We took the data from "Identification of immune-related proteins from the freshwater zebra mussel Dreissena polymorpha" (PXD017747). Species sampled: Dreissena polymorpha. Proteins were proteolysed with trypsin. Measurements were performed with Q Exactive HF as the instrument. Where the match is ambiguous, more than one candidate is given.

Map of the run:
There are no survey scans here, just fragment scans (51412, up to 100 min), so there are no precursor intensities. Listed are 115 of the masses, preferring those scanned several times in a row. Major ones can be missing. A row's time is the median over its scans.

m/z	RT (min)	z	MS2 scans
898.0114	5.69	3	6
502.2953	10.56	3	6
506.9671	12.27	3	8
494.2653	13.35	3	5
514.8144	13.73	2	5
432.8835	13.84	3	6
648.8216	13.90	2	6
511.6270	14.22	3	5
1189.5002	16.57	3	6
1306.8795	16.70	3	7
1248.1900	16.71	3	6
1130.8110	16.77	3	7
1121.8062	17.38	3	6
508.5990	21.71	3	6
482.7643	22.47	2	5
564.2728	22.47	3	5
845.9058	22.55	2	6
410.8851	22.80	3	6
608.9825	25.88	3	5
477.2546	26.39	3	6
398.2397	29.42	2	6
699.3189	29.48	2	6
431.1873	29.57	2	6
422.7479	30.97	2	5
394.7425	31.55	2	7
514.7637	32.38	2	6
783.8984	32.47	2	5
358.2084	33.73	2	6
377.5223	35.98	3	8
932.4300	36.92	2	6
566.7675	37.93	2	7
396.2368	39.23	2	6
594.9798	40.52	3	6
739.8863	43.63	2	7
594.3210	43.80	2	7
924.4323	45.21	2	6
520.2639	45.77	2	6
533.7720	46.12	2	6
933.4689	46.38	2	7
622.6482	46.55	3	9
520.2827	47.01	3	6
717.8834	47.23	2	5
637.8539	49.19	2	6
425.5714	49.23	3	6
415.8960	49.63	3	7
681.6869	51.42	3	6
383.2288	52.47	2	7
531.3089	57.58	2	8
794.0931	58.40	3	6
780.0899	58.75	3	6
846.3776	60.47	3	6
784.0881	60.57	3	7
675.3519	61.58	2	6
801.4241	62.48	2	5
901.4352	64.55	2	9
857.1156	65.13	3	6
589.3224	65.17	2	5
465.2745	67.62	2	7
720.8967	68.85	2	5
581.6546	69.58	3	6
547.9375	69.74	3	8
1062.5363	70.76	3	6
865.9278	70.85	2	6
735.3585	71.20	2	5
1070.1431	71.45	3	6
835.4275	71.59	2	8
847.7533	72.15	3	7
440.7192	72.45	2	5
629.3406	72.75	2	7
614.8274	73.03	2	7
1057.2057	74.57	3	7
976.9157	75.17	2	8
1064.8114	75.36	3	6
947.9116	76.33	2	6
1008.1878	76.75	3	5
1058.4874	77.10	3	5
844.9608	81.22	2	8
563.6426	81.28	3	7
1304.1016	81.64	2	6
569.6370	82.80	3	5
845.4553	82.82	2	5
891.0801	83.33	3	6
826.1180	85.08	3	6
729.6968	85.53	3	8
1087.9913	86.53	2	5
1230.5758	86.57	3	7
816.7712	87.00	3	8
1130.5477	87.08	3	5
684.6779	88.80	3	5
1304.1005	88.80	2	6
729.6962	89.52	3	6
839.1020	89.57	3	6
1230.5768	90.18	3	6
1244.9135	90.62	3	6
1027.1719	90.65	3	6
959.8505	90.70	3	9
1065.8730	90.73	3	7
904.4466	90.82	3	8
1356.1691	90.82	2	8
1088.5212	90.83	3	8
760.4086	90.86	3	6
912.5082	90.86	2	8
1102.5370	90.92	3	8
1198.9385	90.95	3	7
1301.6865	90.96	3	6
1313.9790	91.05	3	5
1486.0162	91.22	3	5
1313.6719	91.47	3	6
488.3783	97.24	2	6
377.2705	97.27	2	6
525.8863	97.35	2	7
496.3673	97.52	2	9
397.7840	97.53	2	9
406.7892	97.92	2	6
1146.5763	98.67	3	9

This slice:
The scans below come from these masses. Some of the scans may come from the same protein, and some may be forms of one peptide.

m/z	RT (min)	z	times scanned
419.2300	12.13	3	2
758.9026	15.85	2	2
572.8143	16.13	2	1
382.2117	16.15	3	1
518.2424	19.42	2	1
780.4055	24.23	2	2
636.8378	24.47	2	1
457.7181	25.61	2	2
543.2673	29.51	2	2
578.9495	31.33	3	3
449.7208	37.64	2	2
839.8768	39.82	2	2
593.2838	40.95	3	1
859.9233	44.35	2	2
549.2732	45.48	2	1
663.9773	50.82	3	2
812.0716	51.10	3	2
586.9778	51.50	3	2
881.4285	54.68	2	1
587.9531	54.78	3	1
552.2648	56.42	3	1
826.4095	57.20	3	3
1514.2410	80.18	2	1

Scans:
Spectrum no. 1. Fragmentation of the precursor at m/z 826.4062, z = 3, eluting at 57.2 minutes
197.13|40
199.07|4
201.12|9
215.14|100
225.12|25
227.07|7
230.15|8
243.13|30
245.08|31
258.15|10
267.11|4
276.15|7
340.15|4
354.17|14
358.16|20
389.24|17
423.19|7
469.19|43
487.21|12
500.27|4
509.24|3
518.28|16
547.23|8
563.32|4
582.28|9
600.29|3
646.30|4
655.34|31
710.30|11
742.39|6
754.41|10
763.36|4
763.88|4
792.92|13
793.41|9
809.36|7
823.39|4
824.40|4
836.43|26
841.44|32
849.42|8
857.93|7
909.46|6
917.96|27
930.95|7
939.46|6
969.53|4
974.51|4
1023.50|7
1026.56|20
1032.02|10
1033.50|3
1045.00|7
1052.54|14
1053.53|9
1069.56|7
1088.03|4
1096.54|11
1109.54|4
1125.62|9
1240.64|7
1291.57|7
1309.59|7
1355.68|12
Call: ELEDLYSTK[Carbamyl]DDVGKSVHELEK (prob. 0.35); anything else (prob. 0.65)
Annotation: 215.14 a2, 225.12 b2-H2O, 227.07 int. ED-H2O, 243.13 b2, 245.08 int. ED, 258.15 y2-H2O, 267.11 int. HE, 276.15 y2, 340.15 int. LED-H2O, 354.17 b3-H2O, 358.16 int. LED, 389.24 y3, 469.19 b4-H2O, 487.21 b4, 500.27 y4-H2O, 509.24 int. HELE, 518.28 y4, 563.32 y10++, 582.28 b5-H2O, 600.29 b5, 655.34 y5, 754.41 y6, 763.36 b6, 763.88 y13++, 824.40 y7-NH3, 841.44 y7, 849.42 y15-NH3++, 857.93 y15++, 930.95 y16-NH3++, 939.46 y16++, 969.53 y8, 1026.56 y9, 1045.00 b18++, 1053.53 y18++, 1109.54 y19-NH3++, 1125.62 y10, 1240.64 y11, 1355.68 y12

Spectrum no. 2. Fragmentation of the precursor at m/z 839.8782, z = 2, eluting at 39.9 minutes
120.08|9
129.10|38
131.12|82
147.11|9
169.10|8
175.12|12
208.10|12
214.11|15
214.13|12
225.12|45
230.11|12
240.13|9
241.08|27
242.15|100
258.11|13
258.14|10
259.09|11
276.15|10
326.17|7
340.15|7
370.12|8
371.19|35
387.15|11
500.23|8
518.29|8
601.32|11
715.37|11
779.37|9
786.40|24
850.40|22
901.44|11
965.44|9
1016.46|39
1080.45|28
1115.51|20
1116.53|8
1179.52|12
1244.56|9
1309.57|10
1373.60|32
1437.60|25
Call: LQEEVDDANM[Oxidation]ELEK (prob. 0.99)
Annotation: 129.10 y1-H2O, 147.11 y1, 225.12 b2-NH3, 230.11 int. QE-CO, 241.08 int. EE-H2O, 242.15 b2, 258.11 int. QE, 258.14 y2-H2O, 259.09 int. EE, 276.15 y2, 371.19 b3, 387.15 int. QEE, 500.23 b4, 518.29 y4, 601.32 y5-CH4SO, 779.37 y6, 786.40 y7-CH4SO, 850.40 y7, 1016.46 y9-CH4SO, 1080.45 y9, 1179.52 y10, 1244.56 y11-CH4SO, 1373.60 y12-CH4SO, 1437.60 y12

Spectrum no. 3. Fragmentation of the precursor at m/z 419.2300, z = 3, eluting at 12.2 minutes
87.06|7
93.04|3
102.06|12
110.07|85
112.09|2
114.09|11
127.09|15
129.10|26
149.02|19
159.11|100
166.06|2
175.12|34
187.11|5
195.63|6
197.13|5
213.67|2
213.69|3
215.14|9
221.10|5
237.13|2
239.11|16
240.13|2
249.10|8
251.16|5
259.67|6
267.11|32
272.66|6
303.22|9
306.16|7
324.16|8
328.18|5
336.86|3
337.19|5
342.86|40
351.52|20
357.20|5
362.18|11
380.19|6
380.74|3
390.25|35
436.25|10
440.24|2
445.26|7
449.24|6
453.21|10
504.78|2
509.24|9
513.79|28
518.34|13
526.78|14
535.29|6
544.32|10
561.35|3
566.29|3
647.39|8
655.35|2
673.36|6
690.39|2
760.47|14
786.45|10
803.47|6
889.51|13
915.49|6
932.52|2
Call: SVHELEK[Carbamyl]SKR (prob. 0.75); [Carbamyl]-SVHELEKSKR (prob. 0.05); anything else (prob. 0.20)
Annotation for the leading candidate: 102.06 Imm-E, 110.07 Imm-H, 112.09 Imm-R-NH3, 159.11 a2, 175.12 y1, 187.11 b2, 195.63 y3++, 237.13 int. VH, 239.11 int. HE-CO, 249.10 int. HE-H2O, 267.11 int. HE, 272.66 y4-NH3++, 303.22 y2, 306.16 b3-H2O, 324.16 b3, 337.19 y5-NH3++, 357.20 y8+++, 362.18 int. HEL-H2O, 380.19 int. HEL, 390.25 y3, 453.21 b4, 509.24 int. HELE, 526.78 y8-NH3++, 535.29 y8++, 544.32 y4-NH3, 561.35 y4, 566.29 b5, 673.36 y5-NH3, 690.39 y5, 786.45 y6-NH3, 803.47 y6, 915.49 y7-NH3, 932.52 y7

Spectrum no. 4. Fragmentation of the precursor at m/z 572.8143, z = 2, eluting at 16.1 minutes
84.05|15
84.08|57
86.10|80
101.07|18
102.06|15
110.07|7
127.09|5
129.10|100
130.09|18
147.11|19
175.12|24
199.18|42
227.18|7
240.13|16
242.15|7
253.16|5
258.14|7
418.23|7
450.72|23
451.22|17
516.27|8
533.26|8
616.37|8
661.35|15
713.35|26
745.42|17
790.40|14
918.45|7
Call: LLQEKDAAEK (prob. 0.99)
Annotation: 84.05 Imm-E-H2O, 84.08 Imm-K-NH3, 86.10 Imm-L/I, 101.07 Imm-Q, 102.06 Imm-E, 129.10 y1-H2O, 130.09 y1-NH3, 147.11 y1, 199.18 a2, 227.18 b2, 242.15 int. LQ, 258.14 y2-H2O, 418.23 y4, 450.72 y8-H2O++, 451.22 y8-NH3++, 516.27 y9++, 533.26 y5, 661.35 y6, 790.40 y7, 918.45 y8

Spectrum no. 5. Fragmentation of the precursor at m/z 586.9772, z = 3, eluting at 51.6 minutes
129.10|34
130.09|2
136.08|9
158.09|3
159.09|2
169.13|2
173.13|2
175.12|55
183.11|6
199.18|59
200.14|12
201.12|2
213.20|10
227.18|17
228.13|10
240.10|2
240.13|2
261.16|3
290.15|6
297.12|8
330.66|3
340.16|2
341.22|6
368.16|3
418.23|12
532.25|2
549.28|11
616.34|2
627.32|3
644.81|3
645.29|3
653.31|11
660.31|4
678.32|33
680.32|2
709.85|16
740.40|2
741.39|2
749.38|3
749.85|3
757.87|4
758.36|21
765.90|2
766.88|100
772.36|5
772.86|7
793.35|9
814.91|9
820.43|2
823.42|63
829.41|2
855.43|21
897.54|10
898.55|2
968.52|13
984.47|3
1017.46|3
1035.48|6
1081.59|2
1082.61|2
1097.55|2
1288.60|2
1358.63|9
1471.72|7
Call: ILNLNRELDEMKDR (prob. 0.99)
Annotation: 158.09 y1-NH3, 175.12 y1, 199.18 a2, 200.14 int. LN-CO, 227.18 b2, 228.13 int. LN, 290.15 y2, 330.66 y5-H2O++, 341.22 b3, 532.25 y4-NH3, 549.28 y4, 644.81 y10-NH3++, 653.31 y10++, 660.31 y5-H2O, 678.32 y5, 709.85 y11++, 757.87 y12-H2O++, 758.36 y12-NH3++, 766.88 y12++, 793.35 y6, 814.91 y13-NH3++, 823.42 y13++, 1017.46 y8-H2O, 1035.48 y8, 1288.60 y10-NH3

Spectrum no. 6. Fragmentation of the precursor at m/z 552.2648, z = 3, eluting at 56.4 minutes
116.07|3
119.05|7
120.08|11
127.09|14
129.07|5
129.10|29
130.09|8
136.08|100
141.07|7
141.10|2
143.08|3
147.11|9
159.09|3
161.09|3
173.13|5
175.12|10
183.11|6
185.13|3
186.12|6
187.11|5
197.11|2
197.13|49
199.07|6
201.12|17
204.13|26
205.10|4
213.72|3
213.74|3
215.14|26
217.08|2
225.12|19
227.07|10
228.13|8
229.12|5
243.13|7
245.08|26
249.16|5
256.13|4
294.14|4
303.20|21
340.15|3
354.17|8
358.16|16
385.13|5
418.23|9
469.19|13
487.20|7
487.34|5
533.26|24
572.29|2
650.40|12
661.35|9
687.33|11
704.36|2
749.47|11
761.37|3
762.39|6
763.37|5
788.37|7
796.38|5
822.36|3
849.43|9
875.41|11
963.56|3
Call: no reliable match

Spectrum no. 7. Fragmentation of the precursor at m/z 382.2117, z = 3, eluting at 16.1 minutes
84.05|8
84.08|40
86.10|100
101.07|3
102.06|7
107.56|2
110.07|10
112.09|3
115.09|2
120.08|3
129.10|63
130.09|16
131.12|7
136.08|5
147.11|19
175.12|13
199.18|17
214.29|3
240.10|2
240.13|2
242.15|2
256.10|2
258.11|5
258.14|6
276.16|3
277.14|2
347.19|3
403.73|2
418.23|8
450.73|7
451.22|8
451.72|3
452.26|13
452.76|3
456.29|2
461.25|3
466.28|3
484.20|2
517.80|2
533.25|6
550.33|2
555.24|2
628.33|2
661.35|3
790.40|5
Same neutral mass as scan 4, at another charge and at about the same time. The peaks in common include that scan's y1, y4, y5, y6 and y7.
Call: LLQEKDAAEK (prob. 0.99)
Annotation: 84.05 Imm-E-H2O, 84.08 Imm-K-NH3, 86.10 Imm-L/I, 101.07 Imm-Q, 102.06 Imm-E, 129.10 y1-H2O, 130.09 y1-NH3, 147.11 y1, 199.18 a2, 240.10 int. QE-H2O, 242.15 int. LQ, 258.11 int. QE, 258.14 y2-H2O, 276.16 y2, 347.19 y3, 418.23 y4, 450.73 y8-H2O++, 451.22 y8-NH3++, 533.25 y5, 661.35 y6, 790.40 y7

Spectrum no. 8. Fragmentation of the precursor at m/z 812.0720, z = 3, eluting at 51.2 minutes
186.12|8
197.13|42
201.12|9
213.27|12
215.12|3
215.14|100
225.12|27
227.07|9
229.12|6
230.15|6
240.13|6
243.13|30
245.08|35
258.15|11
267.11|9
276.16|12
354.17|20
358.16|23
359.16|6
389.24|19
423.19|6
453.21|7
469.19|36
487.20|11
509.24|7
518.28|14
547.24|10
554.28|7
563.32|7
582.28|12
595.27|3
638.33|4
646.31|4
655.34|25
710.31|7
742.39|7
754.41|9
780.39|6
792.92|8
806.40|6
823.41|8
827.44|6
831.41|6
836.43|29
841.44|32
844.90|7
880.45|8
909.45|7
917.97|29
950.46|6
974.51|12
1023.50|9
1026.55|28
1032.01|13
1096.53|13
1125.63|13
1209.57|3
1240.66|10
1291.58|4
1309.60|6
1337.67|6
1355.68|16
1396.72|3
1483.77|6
Call: ELEDLYSTKDDVGKSVHELEK (prob. 0.99)
Annotation: 186.12 int. GK, 201.12 int. DL-CO, 215.14 a2, 225.12 b2-H2O, 227.07 int. ED-H2O, 229.12 int. DL, 230.15 int. TK, 243.13 b2, 245.08 int. ED, 258.15 y2-H2O, 267.11 int. HE, 276.16 y2, 354.17 b3-H2O, 358.16 int. LED, 359.16 int. KDD, 389.24 y3, 453.21 int. SVHE, 469.19 b4-H2O, 487.20 b4, 509.24 int. HELE, 518.28 y4, 563.32 y10++, 582.28 b5-H2O, 655.34 y5, 742.39 y13++, 754.41 y6, 792.92 y14++, 806.40 precursor-NH3+++, 836.43 y15++, 841.44 y7, 909.45 y16-NH3++, 917.97 y16++, 950.46 b17-NH3++, 974.51 y17++, 1023.50 b18++, 1026.55 y9, 1032.01 y18++, 1096.53 y19++, 1125.63 y10, 1240.66 y11, 1291.58 b11-H2O, 1337.67 y12-H2O, 1355.68 y12, 1483.77 y13

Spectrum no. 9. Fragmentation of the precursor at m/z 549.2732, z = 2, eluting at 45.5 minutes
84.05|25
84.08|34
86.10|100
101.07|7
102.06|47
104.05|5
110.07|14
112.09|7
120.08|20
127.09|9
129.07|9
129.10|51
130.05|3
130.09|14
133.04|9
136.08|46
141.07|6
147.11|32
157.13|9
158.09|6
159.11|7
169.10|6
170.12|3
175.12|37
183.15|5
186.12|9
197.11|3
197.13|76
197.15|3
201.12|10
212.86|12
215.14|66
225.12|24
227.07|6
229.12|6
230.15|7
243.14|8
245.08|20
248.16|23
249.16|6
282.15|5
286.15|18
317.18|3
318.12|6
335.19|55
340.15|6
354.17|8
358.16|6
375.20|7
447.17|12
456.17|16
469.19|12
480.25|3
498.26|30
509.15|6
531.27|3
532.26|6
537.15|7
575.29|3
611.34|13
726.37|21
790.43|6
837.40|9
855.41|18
Call: ELEDLYSTK (prob. 0.99)
Annotation: 84.05 Imm-E-H2O, 84.08 Imm-K-NH3, 86.10 Imm-L/I, 102.06 a1, 129.10 y1-H2O, 130.09 y1-NH3, 136.08 Imm-Y, 147.11 y1, 201.12 int. DL-CO, 215.14 a2, 225.12 b2-H2O, 227.07 int. ED-H2O, 229.12 int. DL, 230.15 y2-H2O, 243.14 b2, 245.08 int. ED, 248.16 y2, 317.18 y3-H2O, 335.19 y3, 340.15 int. LED-H2O, 354.17 b3-H2O, 358.16 int. LED, 469.19 b4-H2O, 480.25 y4-H2O, 498.26 y4, 611.34 y5, 726.37 y6, 837.40 y7-H2O, 855.41 y7

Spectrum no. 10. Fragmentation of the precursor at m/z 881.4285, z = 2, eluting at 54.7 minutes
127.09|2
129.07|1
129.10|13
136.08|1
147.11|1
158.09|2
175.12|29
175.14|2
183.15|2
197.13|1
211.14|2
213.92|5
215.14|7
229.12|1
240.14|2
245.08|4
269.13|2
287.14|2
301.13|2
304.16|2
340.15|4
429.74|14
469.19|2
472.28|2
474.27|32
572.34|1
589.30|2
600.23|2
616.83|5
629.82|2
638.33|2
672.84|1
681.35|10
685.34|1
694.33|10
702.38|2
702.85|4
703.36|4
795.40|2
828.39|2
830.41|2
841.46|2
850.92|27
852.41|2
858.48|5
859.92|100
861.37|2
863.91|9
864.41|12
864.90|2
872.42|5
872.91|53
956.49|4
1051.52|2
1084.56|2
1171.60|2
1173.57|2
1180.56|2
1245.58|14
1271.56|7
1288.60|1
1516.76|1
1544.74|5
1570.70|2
Call: ELDEMK[Carbamyl]DRLDAVER (prob. 0.85); anything else (prob. 0.15)
Annotation: 158.09 y1-NH3, 175.12 y1, 215.14 a2, 229.12 int. LD, 245.08 int. DE, 287.14 y2-NH3, 304.16 y2, 340.15 b3-H2O, 429.74 y7++, 469.19 b4-H2O, 474.27 y4, 589.30 y5, 600.23 b5-H2O, 629.82 y10-NH3++, 638.33 y10++, 694.33 y11-NH3++, 702.38 y6, 702.85 y11++, 703.36 y11++ M+1, 841.46 y7-NH3, 858.48 y7, 872.42 precursor-H2O++, 872.91 precursor-NH3++, 956.49 y8-NH3, 1173.57 b9, 1271.56 b10-NH3, 1288.60 b10, 1570.70 b13-NH3

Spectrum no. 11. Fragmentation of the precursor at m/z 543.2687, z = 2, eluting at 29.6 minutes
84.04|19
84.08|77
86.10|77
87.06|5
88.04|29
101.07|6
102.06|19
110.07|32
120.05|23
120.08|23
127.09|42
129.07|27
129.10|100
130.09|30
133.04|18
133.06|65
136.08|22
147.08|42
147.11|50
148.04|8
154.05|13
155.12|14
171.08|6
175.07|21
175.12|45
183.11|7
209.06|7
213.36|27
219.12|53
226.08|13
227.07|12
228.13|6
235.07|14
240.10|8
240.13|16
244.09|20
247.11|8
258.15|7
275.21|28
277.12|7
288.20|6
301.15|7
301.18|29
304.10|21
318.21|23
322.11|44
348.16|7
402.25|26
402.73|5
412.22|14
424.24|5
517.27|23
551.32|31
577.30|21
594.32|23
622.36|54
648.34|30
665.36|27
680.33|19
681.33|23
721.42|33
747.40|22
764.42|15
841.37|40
Call: SSM[Oxidation]VAFEK[Carbamyl]K (prob. 0.90)
Annotation: 84.04 Imm-E-H2O, 84.08 Imm-K-NH3, 102.06 Imm-E, 120.08 Imm-F, 129.10 y1-H2O, 130.09 y1-NH3, 147.08 a2, 147.11 y1, 175.07 b2, 301.18 y2-NH3, 304.10 b3-H2O, 318.21 y2, 322.11 b3, 348.16 int. AFE, 577.30 y4-NH3, 594.32 y4, 648.34 y5-NH3, 665.36 y5, 747.40 y6-NH3, 764.42 y6

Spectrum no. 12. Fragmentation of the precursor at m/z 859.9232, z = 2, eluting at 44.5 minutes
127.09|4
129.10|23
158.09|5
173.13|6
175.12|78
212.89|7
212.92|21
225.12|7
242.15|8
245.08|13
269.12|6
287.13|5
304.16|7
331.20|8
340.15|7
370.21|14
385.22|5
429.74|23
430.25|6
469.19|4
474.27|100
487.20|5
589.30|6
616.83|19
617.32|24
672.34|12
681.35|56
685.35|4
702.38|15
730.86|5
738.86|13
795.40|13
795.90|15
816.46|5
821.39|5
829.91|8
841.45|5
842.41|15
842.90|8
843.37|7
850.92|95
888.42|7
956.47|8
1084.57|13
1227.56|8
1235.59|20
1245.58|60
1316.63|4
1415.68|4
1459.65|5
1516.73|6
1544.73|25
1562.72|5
Against scan 10, this peptide measures about 43.01 Da lighter. Shared peaks include scan 10's y1, y2, y4, y5, y6 and y7++. Moved by the same mass, divided by the ion's charge: scan 10's b10 to 1245.58, y10++ to 616.83, y11++ to 681.35.
Call: ELDEMKDRLDAVER (prob. 0.99)
Annotation: 158.09 y1-NH3, 175.12 y1, 225.12 b2-H2O, 245.08 int. DE, 287.13 y2-NH3, 304.16 y2, 340.15 b3-H2O, 385.22 y3-H2O, 429.74 y7++, 469.19 b4-H2O, 474.27 y4, 487.20 b4, 589.30 y5, 616.83 y10++, 617.32 y10++ M+1, 672.34 y11-H2O++, 681.35 y11++, 685.35 y6-NH3, 702.38 y6, 738.86 y12++, 795.40 y13++, 795.90 y13++ M+1, 841.45 y7-NH3, 850.92 precursor-H2O++, 956.47 y8-NH3, 1084.57 y9-NH3, 1227.56 b10-H2O, 1245.58 b10, 1316.63 b11, 1415.68 b12, 1516.73 a13, 1544.73 b13

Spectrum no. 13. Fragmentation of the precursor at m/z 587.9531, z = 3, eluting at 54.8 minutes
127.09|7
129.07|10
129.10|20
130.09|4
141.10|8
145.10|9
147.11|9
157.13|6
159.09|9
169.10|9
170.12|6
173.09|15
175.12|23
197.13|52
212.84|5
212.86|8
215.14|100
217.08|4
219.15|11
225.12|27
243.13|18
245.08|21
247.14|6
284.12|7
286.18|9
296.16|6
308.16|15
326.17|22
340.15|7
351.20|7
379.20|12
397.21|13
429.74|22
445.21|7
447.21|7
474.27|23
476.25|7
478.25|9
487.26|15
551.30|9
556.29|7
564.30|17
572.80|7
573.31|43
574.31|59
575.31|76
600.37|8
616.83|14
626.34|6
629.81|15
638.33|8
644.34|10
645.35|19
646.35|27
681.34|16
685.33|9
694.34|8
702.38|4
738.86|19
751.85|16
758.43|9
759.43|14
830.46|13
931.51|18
Call: ELDEMK[Carbamyl]DRLDAVER (prob. 0.50); [Carbamyl]-ELDEMKDRLDAVER (prob. 0.30); anything else (prob. 0.20)
Annotation for the leading candidate: 175.12 y1, 215.14 a2, 225.12 b2-H2O, 243.13 b2, 340.15 b3-H2O, 429.74 y7++, 474.27 y4, 478.25 y8-H2O++, 487.26 y8++, 564.30 y9-NH3++, 572.80 y9++, 629.81 y10-NH3++, 638.33 y10++, 694.34 y11-NH3++, 702.38 y6, 751.85 y12-NH3++

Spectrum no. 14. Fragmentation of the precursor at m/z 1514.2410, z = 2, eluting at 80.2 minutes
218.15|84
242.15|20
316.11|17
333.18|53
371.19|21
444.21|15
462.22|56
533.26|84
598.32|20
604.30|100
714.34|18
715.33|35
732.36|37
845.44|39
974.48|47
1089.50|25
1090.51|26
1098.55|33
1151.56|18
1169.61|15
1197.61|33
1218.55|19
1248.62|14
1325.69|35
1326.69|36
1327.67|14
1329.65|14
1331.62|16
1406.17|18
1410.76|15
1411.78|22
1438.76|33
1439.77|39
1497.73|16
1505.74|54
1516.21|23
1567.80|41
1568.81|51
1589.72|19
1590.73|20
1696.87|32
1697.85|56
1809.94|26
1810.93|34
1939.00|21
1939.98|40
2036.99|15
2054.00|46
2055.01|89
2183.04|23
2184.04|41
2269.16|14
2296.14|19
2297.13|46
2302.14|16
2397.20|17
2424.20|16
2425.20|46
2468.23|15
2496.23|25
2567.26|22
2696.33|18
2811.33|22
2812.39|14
Call: GLAEQVESQRVQIEELEDELQAAEDAK (prob. 0.99)
Annotation: 218.15 y2, 242.15 b3, 316.11 int. AED, 333.18 y3, 371.19 b4, 444.21 y4-H2O, 462.22 y4, 533.26 y5, 598.32 b6, 604.30 y6, 714.34 y7-H2O, 715.33 y7-NH3, 732.36 y7, 845.44 y8, 974.48 y9, 1089.50 y10, 1098.55 b10, 1197.61 b11, 1218.55 y11, 1325.69 b12, 1326.69 b12 M+1, 1331.62 y12, 1438.76 b13, 1439.77 b13 M+1, 1505.74 precursor-NH3++, 1567.80 b14, 1568.81 b14 M+1, 1589.72 y14, 1590.73 y14 M+1, 1696.87 b15, 1697.85 b15 M+1, 1809.94 b16, 1810.93 b16 M+1, 1939.00 b17, 2036.99 b18-NH3, 2054.00 b18, 2055.01 b18 M+1, 2183.04 b19, 2184.04 b19 M+1, 2296.14 b20, 2297.13 b20 M+1, 2424.20 b21, 2425.20 b21 M+1

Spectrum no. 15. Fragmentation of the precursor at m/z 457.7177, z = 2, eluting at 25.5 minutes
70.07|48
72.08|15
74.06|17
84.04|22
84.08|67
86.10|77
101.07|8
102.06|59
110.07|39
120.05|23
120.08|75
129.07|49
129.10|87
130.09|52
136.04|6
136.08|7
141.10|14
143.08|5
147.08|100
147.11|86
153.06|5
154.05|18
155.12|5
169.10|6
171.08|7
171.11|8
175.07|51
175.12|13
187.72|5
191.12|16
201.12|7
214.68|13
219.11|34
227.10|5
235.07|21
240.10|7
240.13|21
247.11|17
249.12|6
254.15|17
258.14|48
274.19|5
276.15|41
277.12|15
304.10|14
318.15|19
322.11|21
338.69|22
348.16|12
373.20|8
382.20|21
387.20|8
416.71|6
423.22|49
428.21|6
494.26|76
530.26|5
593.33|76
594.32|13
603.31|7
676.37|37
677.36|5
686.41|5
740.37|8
Relative to scan 11, the neutral mass is about 171.10 Da lighter. Shared peaks include that scan's b2, b3 and y1. Moved by the same mass: that scan's y4 to 423.22 (y3 here), y5 to 494.26 (y4 here), y6 to 593.33 (y5 here).
Call: SSM[Oxidation]VAFEK (prob. 0.99)
Annotation: 72.08 Imm-V, 84.04 Imm-E-H2O, 84.08 Imm-K-NH3, 102.06 Imm-E, 120.08 Imm-F, 129.10 y1-H2O, 130.09 y1-NH3, 147.08 a2, 147.11 y1, 171.11 int. VA, 175.07 b2, 191.12 int. AF-CO, 219.11 int. AF, 235.07 int. SM[Oxidation], 247.11 int. M[Oxidation]V, 249.12 int. FE-CO, 258.14 y2-H2O, 276.15 y2, 277.12 int. FE, 304.10 b3-H2O, 318.15 int. M[Oxidation]VA, 322.11 b3, 348.16 int. AFE, 423.22 y3, 494.26 y4, 593.33 y5, 676.37 y6-CH4SO, 740.37 y6

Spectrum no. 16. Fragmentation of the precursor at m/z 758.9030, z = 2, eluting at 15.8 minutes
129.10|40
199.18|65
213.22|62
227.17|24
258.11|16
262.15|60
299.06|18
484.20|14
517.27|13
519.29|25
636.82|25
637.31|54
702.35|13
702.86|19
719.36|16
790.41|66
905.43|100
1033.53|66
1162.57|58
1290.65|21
Compared with scan 4, the neutral mass is about 372.18 Da heavier. The peaks in common include that scan's b2. Moved by the same mass: scan 4's y1 to 519.29 (y4 here), y4 to 790.41 (y7 here), y5 to 905.43 (y8 here), y6 to 1033.53 (y9 here), y7 to 1162.57 (y10 here).
Call: LLQEKDAAEKESR (prob. 0.99)
Annotation: 199.18 a2, 227.17 b2, 258.11 int. QE, 262.15 y2, 517.27 y9++, 519.29 y4, 636.82 y11-H2O++, 637.31 y11-NH3++, 702.35 y12++, 719.36 y6, 790.41 y7, 905.43 y8, 1033.53 y9, 1162.57 y10, 1290.65 y11

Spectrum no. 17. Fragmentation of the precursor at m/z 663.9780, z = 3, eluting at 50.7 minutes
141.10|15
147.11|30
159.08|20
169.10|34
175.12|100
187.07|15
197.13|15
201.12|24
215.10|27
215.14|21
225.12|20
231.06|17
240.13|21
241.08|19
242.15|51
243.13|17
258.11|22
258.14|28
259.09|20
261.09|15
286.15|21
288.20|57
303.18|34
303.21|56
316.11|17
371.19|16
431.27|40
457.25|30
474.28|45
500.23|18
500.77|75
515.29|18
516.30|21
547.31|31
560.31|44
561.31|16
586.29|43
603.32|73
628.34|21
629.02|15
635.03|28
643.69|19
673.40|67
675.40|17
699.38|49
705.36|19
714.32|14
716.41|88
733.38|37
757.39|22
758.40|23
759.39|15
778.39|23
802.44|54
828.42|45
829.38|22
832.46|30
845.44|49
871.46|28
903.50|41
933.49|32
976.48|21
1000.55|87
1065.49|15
Compared with scan 2, the neutral mass is about 311.17 Da heavier. Shared peaks include that scan's b2, b3 and b4.
Call: LQEEVDDANMELEK[Carbamyl]QR (prob. 0.90)
Annotation: 175.12 y1, 225.12 b2-NH3, 242.15 b2, 286.15 y2-NH3, 303.18 y2, 371.19 b3, 457.25 y3-NH3, 474.28 y3, 500.23 b4, 586.29 y4-NH3, 603.32 y4, 699.38 y5-NH3, 714.32 b6, 716.41 y5, 828.42 y6-NH3, 845.44 y6, 976.48 y7

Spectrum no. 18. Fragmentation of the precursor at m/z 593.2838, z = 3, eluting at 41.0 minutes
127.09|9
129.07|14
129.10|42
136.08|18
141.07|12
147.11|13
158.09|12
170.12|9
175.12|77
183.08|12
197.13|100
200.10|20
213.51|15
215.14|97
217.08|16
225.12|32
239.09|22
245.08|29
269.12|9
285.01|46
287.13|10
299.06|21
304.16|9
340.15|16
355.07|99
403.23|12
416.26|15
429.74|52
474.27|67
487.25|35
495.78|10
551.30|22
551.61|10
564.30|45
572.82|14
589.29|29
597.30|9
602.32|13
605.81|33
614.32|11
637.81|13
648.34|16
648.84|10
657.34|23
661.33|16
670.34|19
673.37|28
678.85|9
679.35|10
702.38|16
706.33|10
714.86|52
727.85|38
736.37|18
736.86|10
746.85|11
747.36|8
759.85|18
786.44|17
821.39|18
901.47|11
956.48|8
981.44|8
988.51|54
Call: not identified

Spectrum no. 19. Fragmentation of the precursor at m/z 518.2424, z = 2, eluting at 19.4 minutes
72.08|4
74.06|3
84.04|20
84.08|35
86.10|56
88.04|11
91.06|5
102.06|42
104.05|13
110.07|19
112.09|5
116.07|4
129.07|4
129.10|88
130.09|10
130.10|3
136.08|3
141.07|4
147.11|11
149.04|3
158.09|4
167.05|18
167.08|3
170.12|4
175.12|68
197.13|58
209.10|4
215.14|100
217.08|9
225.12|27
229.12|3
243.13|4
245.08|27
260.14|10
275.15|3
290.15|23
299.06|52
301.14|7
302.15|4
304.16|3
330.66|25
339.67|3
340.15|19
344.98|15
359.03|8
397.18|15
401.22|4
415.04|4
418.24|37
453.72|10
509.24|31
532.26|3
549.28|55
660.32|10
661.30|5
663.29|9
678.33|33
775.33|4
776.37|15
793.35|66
Relative to scan 12, the neutral mass is about 683.36 Da lighter. Shared peaks include scan 12's y1. Moved by the same mass, divided by the ion's charge: that scan's y10++ to 275.15 (y4++ here), y11++ to 339.67 (y5++ here), y12++ to 397.18 (y6++ here), y13++ to 453.72 (y7++ here).
Call: ELDEMKDR (prob. 0.98)
Annotation: 84.04 Imm-E-H2O, 84.08 Imm-K-NH3, 86.10 Imm-L/I, 88.04 Imm-D, 102.06 a1, 104.05 Imm-M, 112.09 Imm-R-NH3, 158.09 y1-NH3, 175.12 y1, 215.14 a2, 217.08 int. DE-CO, 225.12 b2-H2O, 229.12 int. LD, 243.13 b2, 245.08 int. DE, 260.14 int. MK, 275.15 y4++, 290.15 y2, 330.66 y5-H2O++, 339.67 y5++, 340.15 b3-H2O, 397.18 y6++, 401.22 y3-NH3, 418.24 y3, 453.72 y7++, 509.24 precursor-H2O++, 532.26 y4-NH3, 549.28 y4, 660.32 y5-H2O, 661.30 y5-NH3, 678.33 y5, 793.35 y6

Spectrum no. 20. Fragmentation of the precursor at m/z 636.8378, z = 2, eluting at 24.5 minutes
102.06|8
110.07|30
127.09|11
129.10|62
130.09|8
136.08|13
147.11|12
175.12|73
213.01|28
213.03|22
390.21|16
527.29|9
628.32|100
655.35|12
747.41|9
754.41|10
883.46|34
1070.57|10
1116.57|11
Call: RGLAEQVESQR (prob. 0.99)
Annotation: 102.06 Imm-E, 175.12 y1, 390.21 y3, 527.29 b5, 628.32 precursor-NH3++, 655.35 b6, 754.41 b7, 883.46 b8, 1116.57 y10

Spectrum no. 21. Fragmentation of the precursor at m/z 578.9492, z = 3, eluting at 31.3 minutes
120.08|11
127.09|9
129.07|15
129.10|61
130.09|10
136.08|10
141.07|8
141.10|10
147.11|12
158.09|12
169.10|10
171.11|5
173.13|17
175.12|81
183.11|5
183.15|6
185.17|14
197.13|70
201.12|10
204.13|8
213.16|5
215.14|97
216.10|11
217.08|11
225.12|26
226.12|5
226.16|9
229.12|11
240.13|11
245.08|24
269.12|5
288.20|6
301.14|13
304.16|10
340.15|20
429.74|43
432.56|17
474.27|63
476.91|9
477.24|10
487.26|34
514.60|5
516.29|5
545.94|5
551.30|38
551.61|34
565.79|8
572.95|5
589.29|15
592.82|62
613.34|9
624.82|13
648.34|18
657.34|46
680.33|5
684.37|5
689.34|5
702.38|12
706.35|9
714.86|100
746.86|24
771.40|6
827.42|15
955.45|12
Relative to scan 12, this peptide measures about 15.99 Da heavier. Shared peaks include scan 12's y1, y2, y4, y5, y6 and y7++. Moved by the same mass, divided by the ion's charge: that scan's y10++ to 624.82, y11++ to 689.34, y12++ to 746.86.
Call: ELDEM[Oxidation]KDRLDAVER (prob. 0.99)
Annotation: 158.09 y1-NH3, 175.12 y1, 215.14 a2, 225.12 b2-H2O, 304.16 y2, 340.15 b3-H2O, 429.74 y7++, 474.27 y4, 487.26 y8++, 551.30 y9++, 572.95 precursor-H2O+++, 589.29 y5, 592.82 y10-CH4SO++, 624.82 y10++, 657.34 y11-CH4SO++, 680.33 y11-H2O++, 684.37 y6-H2O, 689.34 y11++, 702.38 y6, 714.86 y12-CH4SO++, 746.86 y12++

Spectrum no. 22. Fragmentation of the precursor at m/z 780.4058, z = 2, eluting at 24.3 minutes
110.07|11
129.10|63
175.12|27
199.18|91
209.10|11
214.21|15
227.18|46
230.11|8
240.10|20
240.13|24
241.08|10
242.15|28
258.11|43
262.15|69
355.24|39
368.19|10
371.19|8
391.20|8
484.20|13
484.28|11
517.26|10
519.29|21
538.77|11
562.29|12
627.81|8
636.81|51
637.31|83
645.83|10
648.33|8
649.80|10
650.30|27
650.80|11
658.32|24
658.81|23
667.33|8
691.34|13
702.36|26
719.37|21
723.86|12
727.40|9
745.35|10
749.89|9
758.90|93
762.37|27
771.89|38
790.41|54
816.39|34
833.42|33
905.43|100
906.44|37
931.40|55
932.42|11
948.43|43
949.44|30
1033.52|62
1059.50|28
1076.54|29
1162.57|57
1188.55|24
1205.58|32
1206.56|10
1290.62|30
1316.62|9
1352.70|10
Compared with scan 16, the neutral mass is about 43.01 Da heavier. Shared peaks include that scan's b2, y2, y4, y6, y7 and y8. Shifted by that mass, divided by the ion's charge: scan 16's y9 to 1076.54, y9++ to 538.77, y10 to 1205.58, y12++ to 723.86.
Call: LLQEK[Carbamyl]DAAEKESR (prob. 0.60); LLQEKDAAEK[Carbamyl]ESR (prob. 0.25); anything else (prob. 0.15)
Annotation for the leading candidate: 175.12 y1, 199.18 a2, 227.18 b2, 230.11 int. QE-CO, 240.10 int. QE-H2O, 242.15 int. LQ, 258.11 int. QE, 262.15 y2, 355.24 b3, 391.20 y3, 484.28 b4, 519.29 y4, 538.77 y9++, 648.33 y5, 658.32 y11-H2O++, 658.81 y11-NH3++, 667.33 y11++, 719.37 y6, 723.86 y12++, 771.89 precursor-NH3++, 790.41 y7, 905.43 y8, 1059.50 y9-NH3, 1076.54 y9, 1188.55 y10-NH3, 1205.58 y10, 1316.62 y11-NH3

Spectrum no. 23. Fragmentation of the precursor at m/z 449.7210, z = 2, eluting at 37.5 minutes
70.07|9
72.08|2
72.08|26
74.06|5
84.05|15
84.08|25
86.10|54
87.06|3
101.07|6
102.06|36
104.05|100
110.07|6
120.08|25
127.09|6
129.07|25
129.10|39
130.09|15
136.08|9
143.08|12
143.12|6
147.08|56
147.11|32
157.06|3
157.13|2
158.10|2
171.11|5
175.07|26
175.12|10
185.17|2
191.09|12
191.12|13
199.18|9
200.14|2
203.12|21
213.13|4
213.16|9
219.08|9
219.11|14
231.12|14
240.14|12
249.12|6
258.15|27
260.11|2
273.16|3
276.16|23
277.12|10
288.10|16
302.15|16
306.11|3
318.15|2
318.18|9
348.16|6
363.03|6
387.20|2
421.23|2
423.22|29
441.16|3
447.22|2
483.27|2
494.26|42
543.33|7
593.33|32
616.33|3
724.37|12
Relative to scan 15, this peptide measures about 15.99 Da lighter. The peaks in common include scan 15's b2, y1, y2, y3, y4 and y5. Moved by the same mass: scan 15's b3 to 306.11, y6 to 724.37.
Call: SSMVAFEK (prob. 0.99)
Annotation: 72.08 Imm-V, 84.05 Imm-E-H2O, 84.08 Imm-K-NH3, 102.06 Imm-E, 104.05 Imm-M, 120.08 Imm-F, 129.10 y1-H2O, 130.09 y1-NH3, 143.12 int. VA-CO, 147.08 a2, 147.11 y1, 157.06 b2-H2O, 171.11 int. VA, 175.07 b2, 191.09 int. SM-CO, 191.12 int. AF-CO, 203.12 int. MV-CO, 219.08 int. SM, 219.11 int. AF, 231.12 int. MV, 249.12 int. FE-CO, 258.15 y2-H2O, 276.16 y2, 277.12 int. FE, 288.10 b3-H2O, 302.15 int. MVA, 306.11 b3, 318.18 int. VAF, 348.16 int. AFE, 423.22 y3, 447.22 int. VAFE, 494.26 y4, 593.33 y5, 724.37 y6

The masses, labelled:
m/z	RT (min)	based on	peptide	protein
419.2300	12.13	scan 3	SVHELEK[Carbamyl]SKR (uncertain)	Myosin motor domain-containing protein (A0A9D4RDQ0), if the peptide is right
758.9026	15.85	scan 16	LLQEKDAAEKESR	Myosin motor domain-containing protein (A0A9D4RDQ0)
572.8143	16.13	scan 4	LLQEKDAAEK	Myosin motor domain-containing protein (A0A9D4RDQ0)
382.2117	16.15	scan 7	LLQEKDAAEK	Myosin motor domain-containing protein (A0A9D4RDQ0)
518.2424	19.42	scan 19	ELDEMKDR	Myosin motor domain-containing protein (A0A9D4RDQ0)
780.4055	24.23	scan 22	LLQEK[Carbamyl]DAAEKESR (site uncertain)	Myosin motor domain-containing protein (A0A9D4RDQ0)
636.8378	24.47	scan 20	RGLAEQVESQR	Myosin motor domain-containing protein (A0A9D4RDQ0)
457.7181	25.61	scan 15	SSM[Oxidation]VAFEK	Myosin motor domain-containing protein (A0A9D4RDQ0)
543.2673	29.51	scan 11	SSM[Oxidation]VAFEK[Carbamyl]K	Myosin motor domain-containing protein (A0A9D4RDQ0)
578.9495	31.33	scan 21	ELDEM[Oxidation]KDRLDAVER	Myosin motor domain-containing protein (A0A9D4RDQ0)
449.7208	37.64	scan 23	SSMVAFEK	Myosin motor domain-containing protein (A0A9D4RDQ0)
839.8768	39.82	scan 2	LQEEVDDANM[Oxidation]ELEK	Myosin motor domain-containing protein (A0A9D4RDQ0)
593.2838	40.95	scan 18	unassigned	-
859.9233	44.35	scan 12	ELDEMKDRLDAVER	Myosin motor domain-containing protein (A0A9D4RDQ0)
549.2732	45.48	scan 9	ELEDLYSTK	Myosin motor domain-containing protein (A0A9D4RDQ0)
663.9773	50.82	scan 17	LQEEVDDANMELEK[Carbamyl]QR	Myosin motor domain-containing protein (A0A9D4RDQ0)
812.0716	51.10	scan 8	ELEDLYSTKDDVGKSVHELEK	Myosin motor domain-containing protein (A0A9D4RDQ0)
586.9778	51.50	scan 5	ILNLNRELDEMKDR	Myosin motor domain-containing protein (A0A9D4RDQ0)
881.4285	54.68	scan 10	ELDEMK[Carbamyl]DRLDAVER	Myosin motor domain-containing protein (A0A9D4RDQ0)
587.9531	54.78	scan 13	ELDEMK[Carbamyl]DRLDAVER (only a guess)	Myosin motor domain-containing protein (A0A9D4RDQ0), if the peptide is right
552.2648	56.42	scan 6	unassigned	-
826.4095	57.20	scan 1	ELEDLYSTK[Carbamyl]DDVGKSVHELEK (only a guess)	Myosin motor domain-containing protein (A0A9D4RDQ0), if the peptide is right
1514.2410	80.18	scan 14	GLAEQVESQRVQIEELEDELQAAEDAK	Myosin motor domain-containing protein (A0A9D4RDQ0)

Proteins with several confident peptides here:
- Scans 2, 4, 5, 7, 8, 9, 10, 11, 12, 14, 15, 16, 17, 19, 20, 21, 22 and 23: 13 peptides of Myosin motor domain-containing protein (DPMN_026642, A0A9D4RDQ0). These scans cover residues 1318-1342, 1360-1372, 1378-1397, 1405-1425 and 1428-1455 of its 1856 residues. Scans 1, 3 and 13 may belong here too.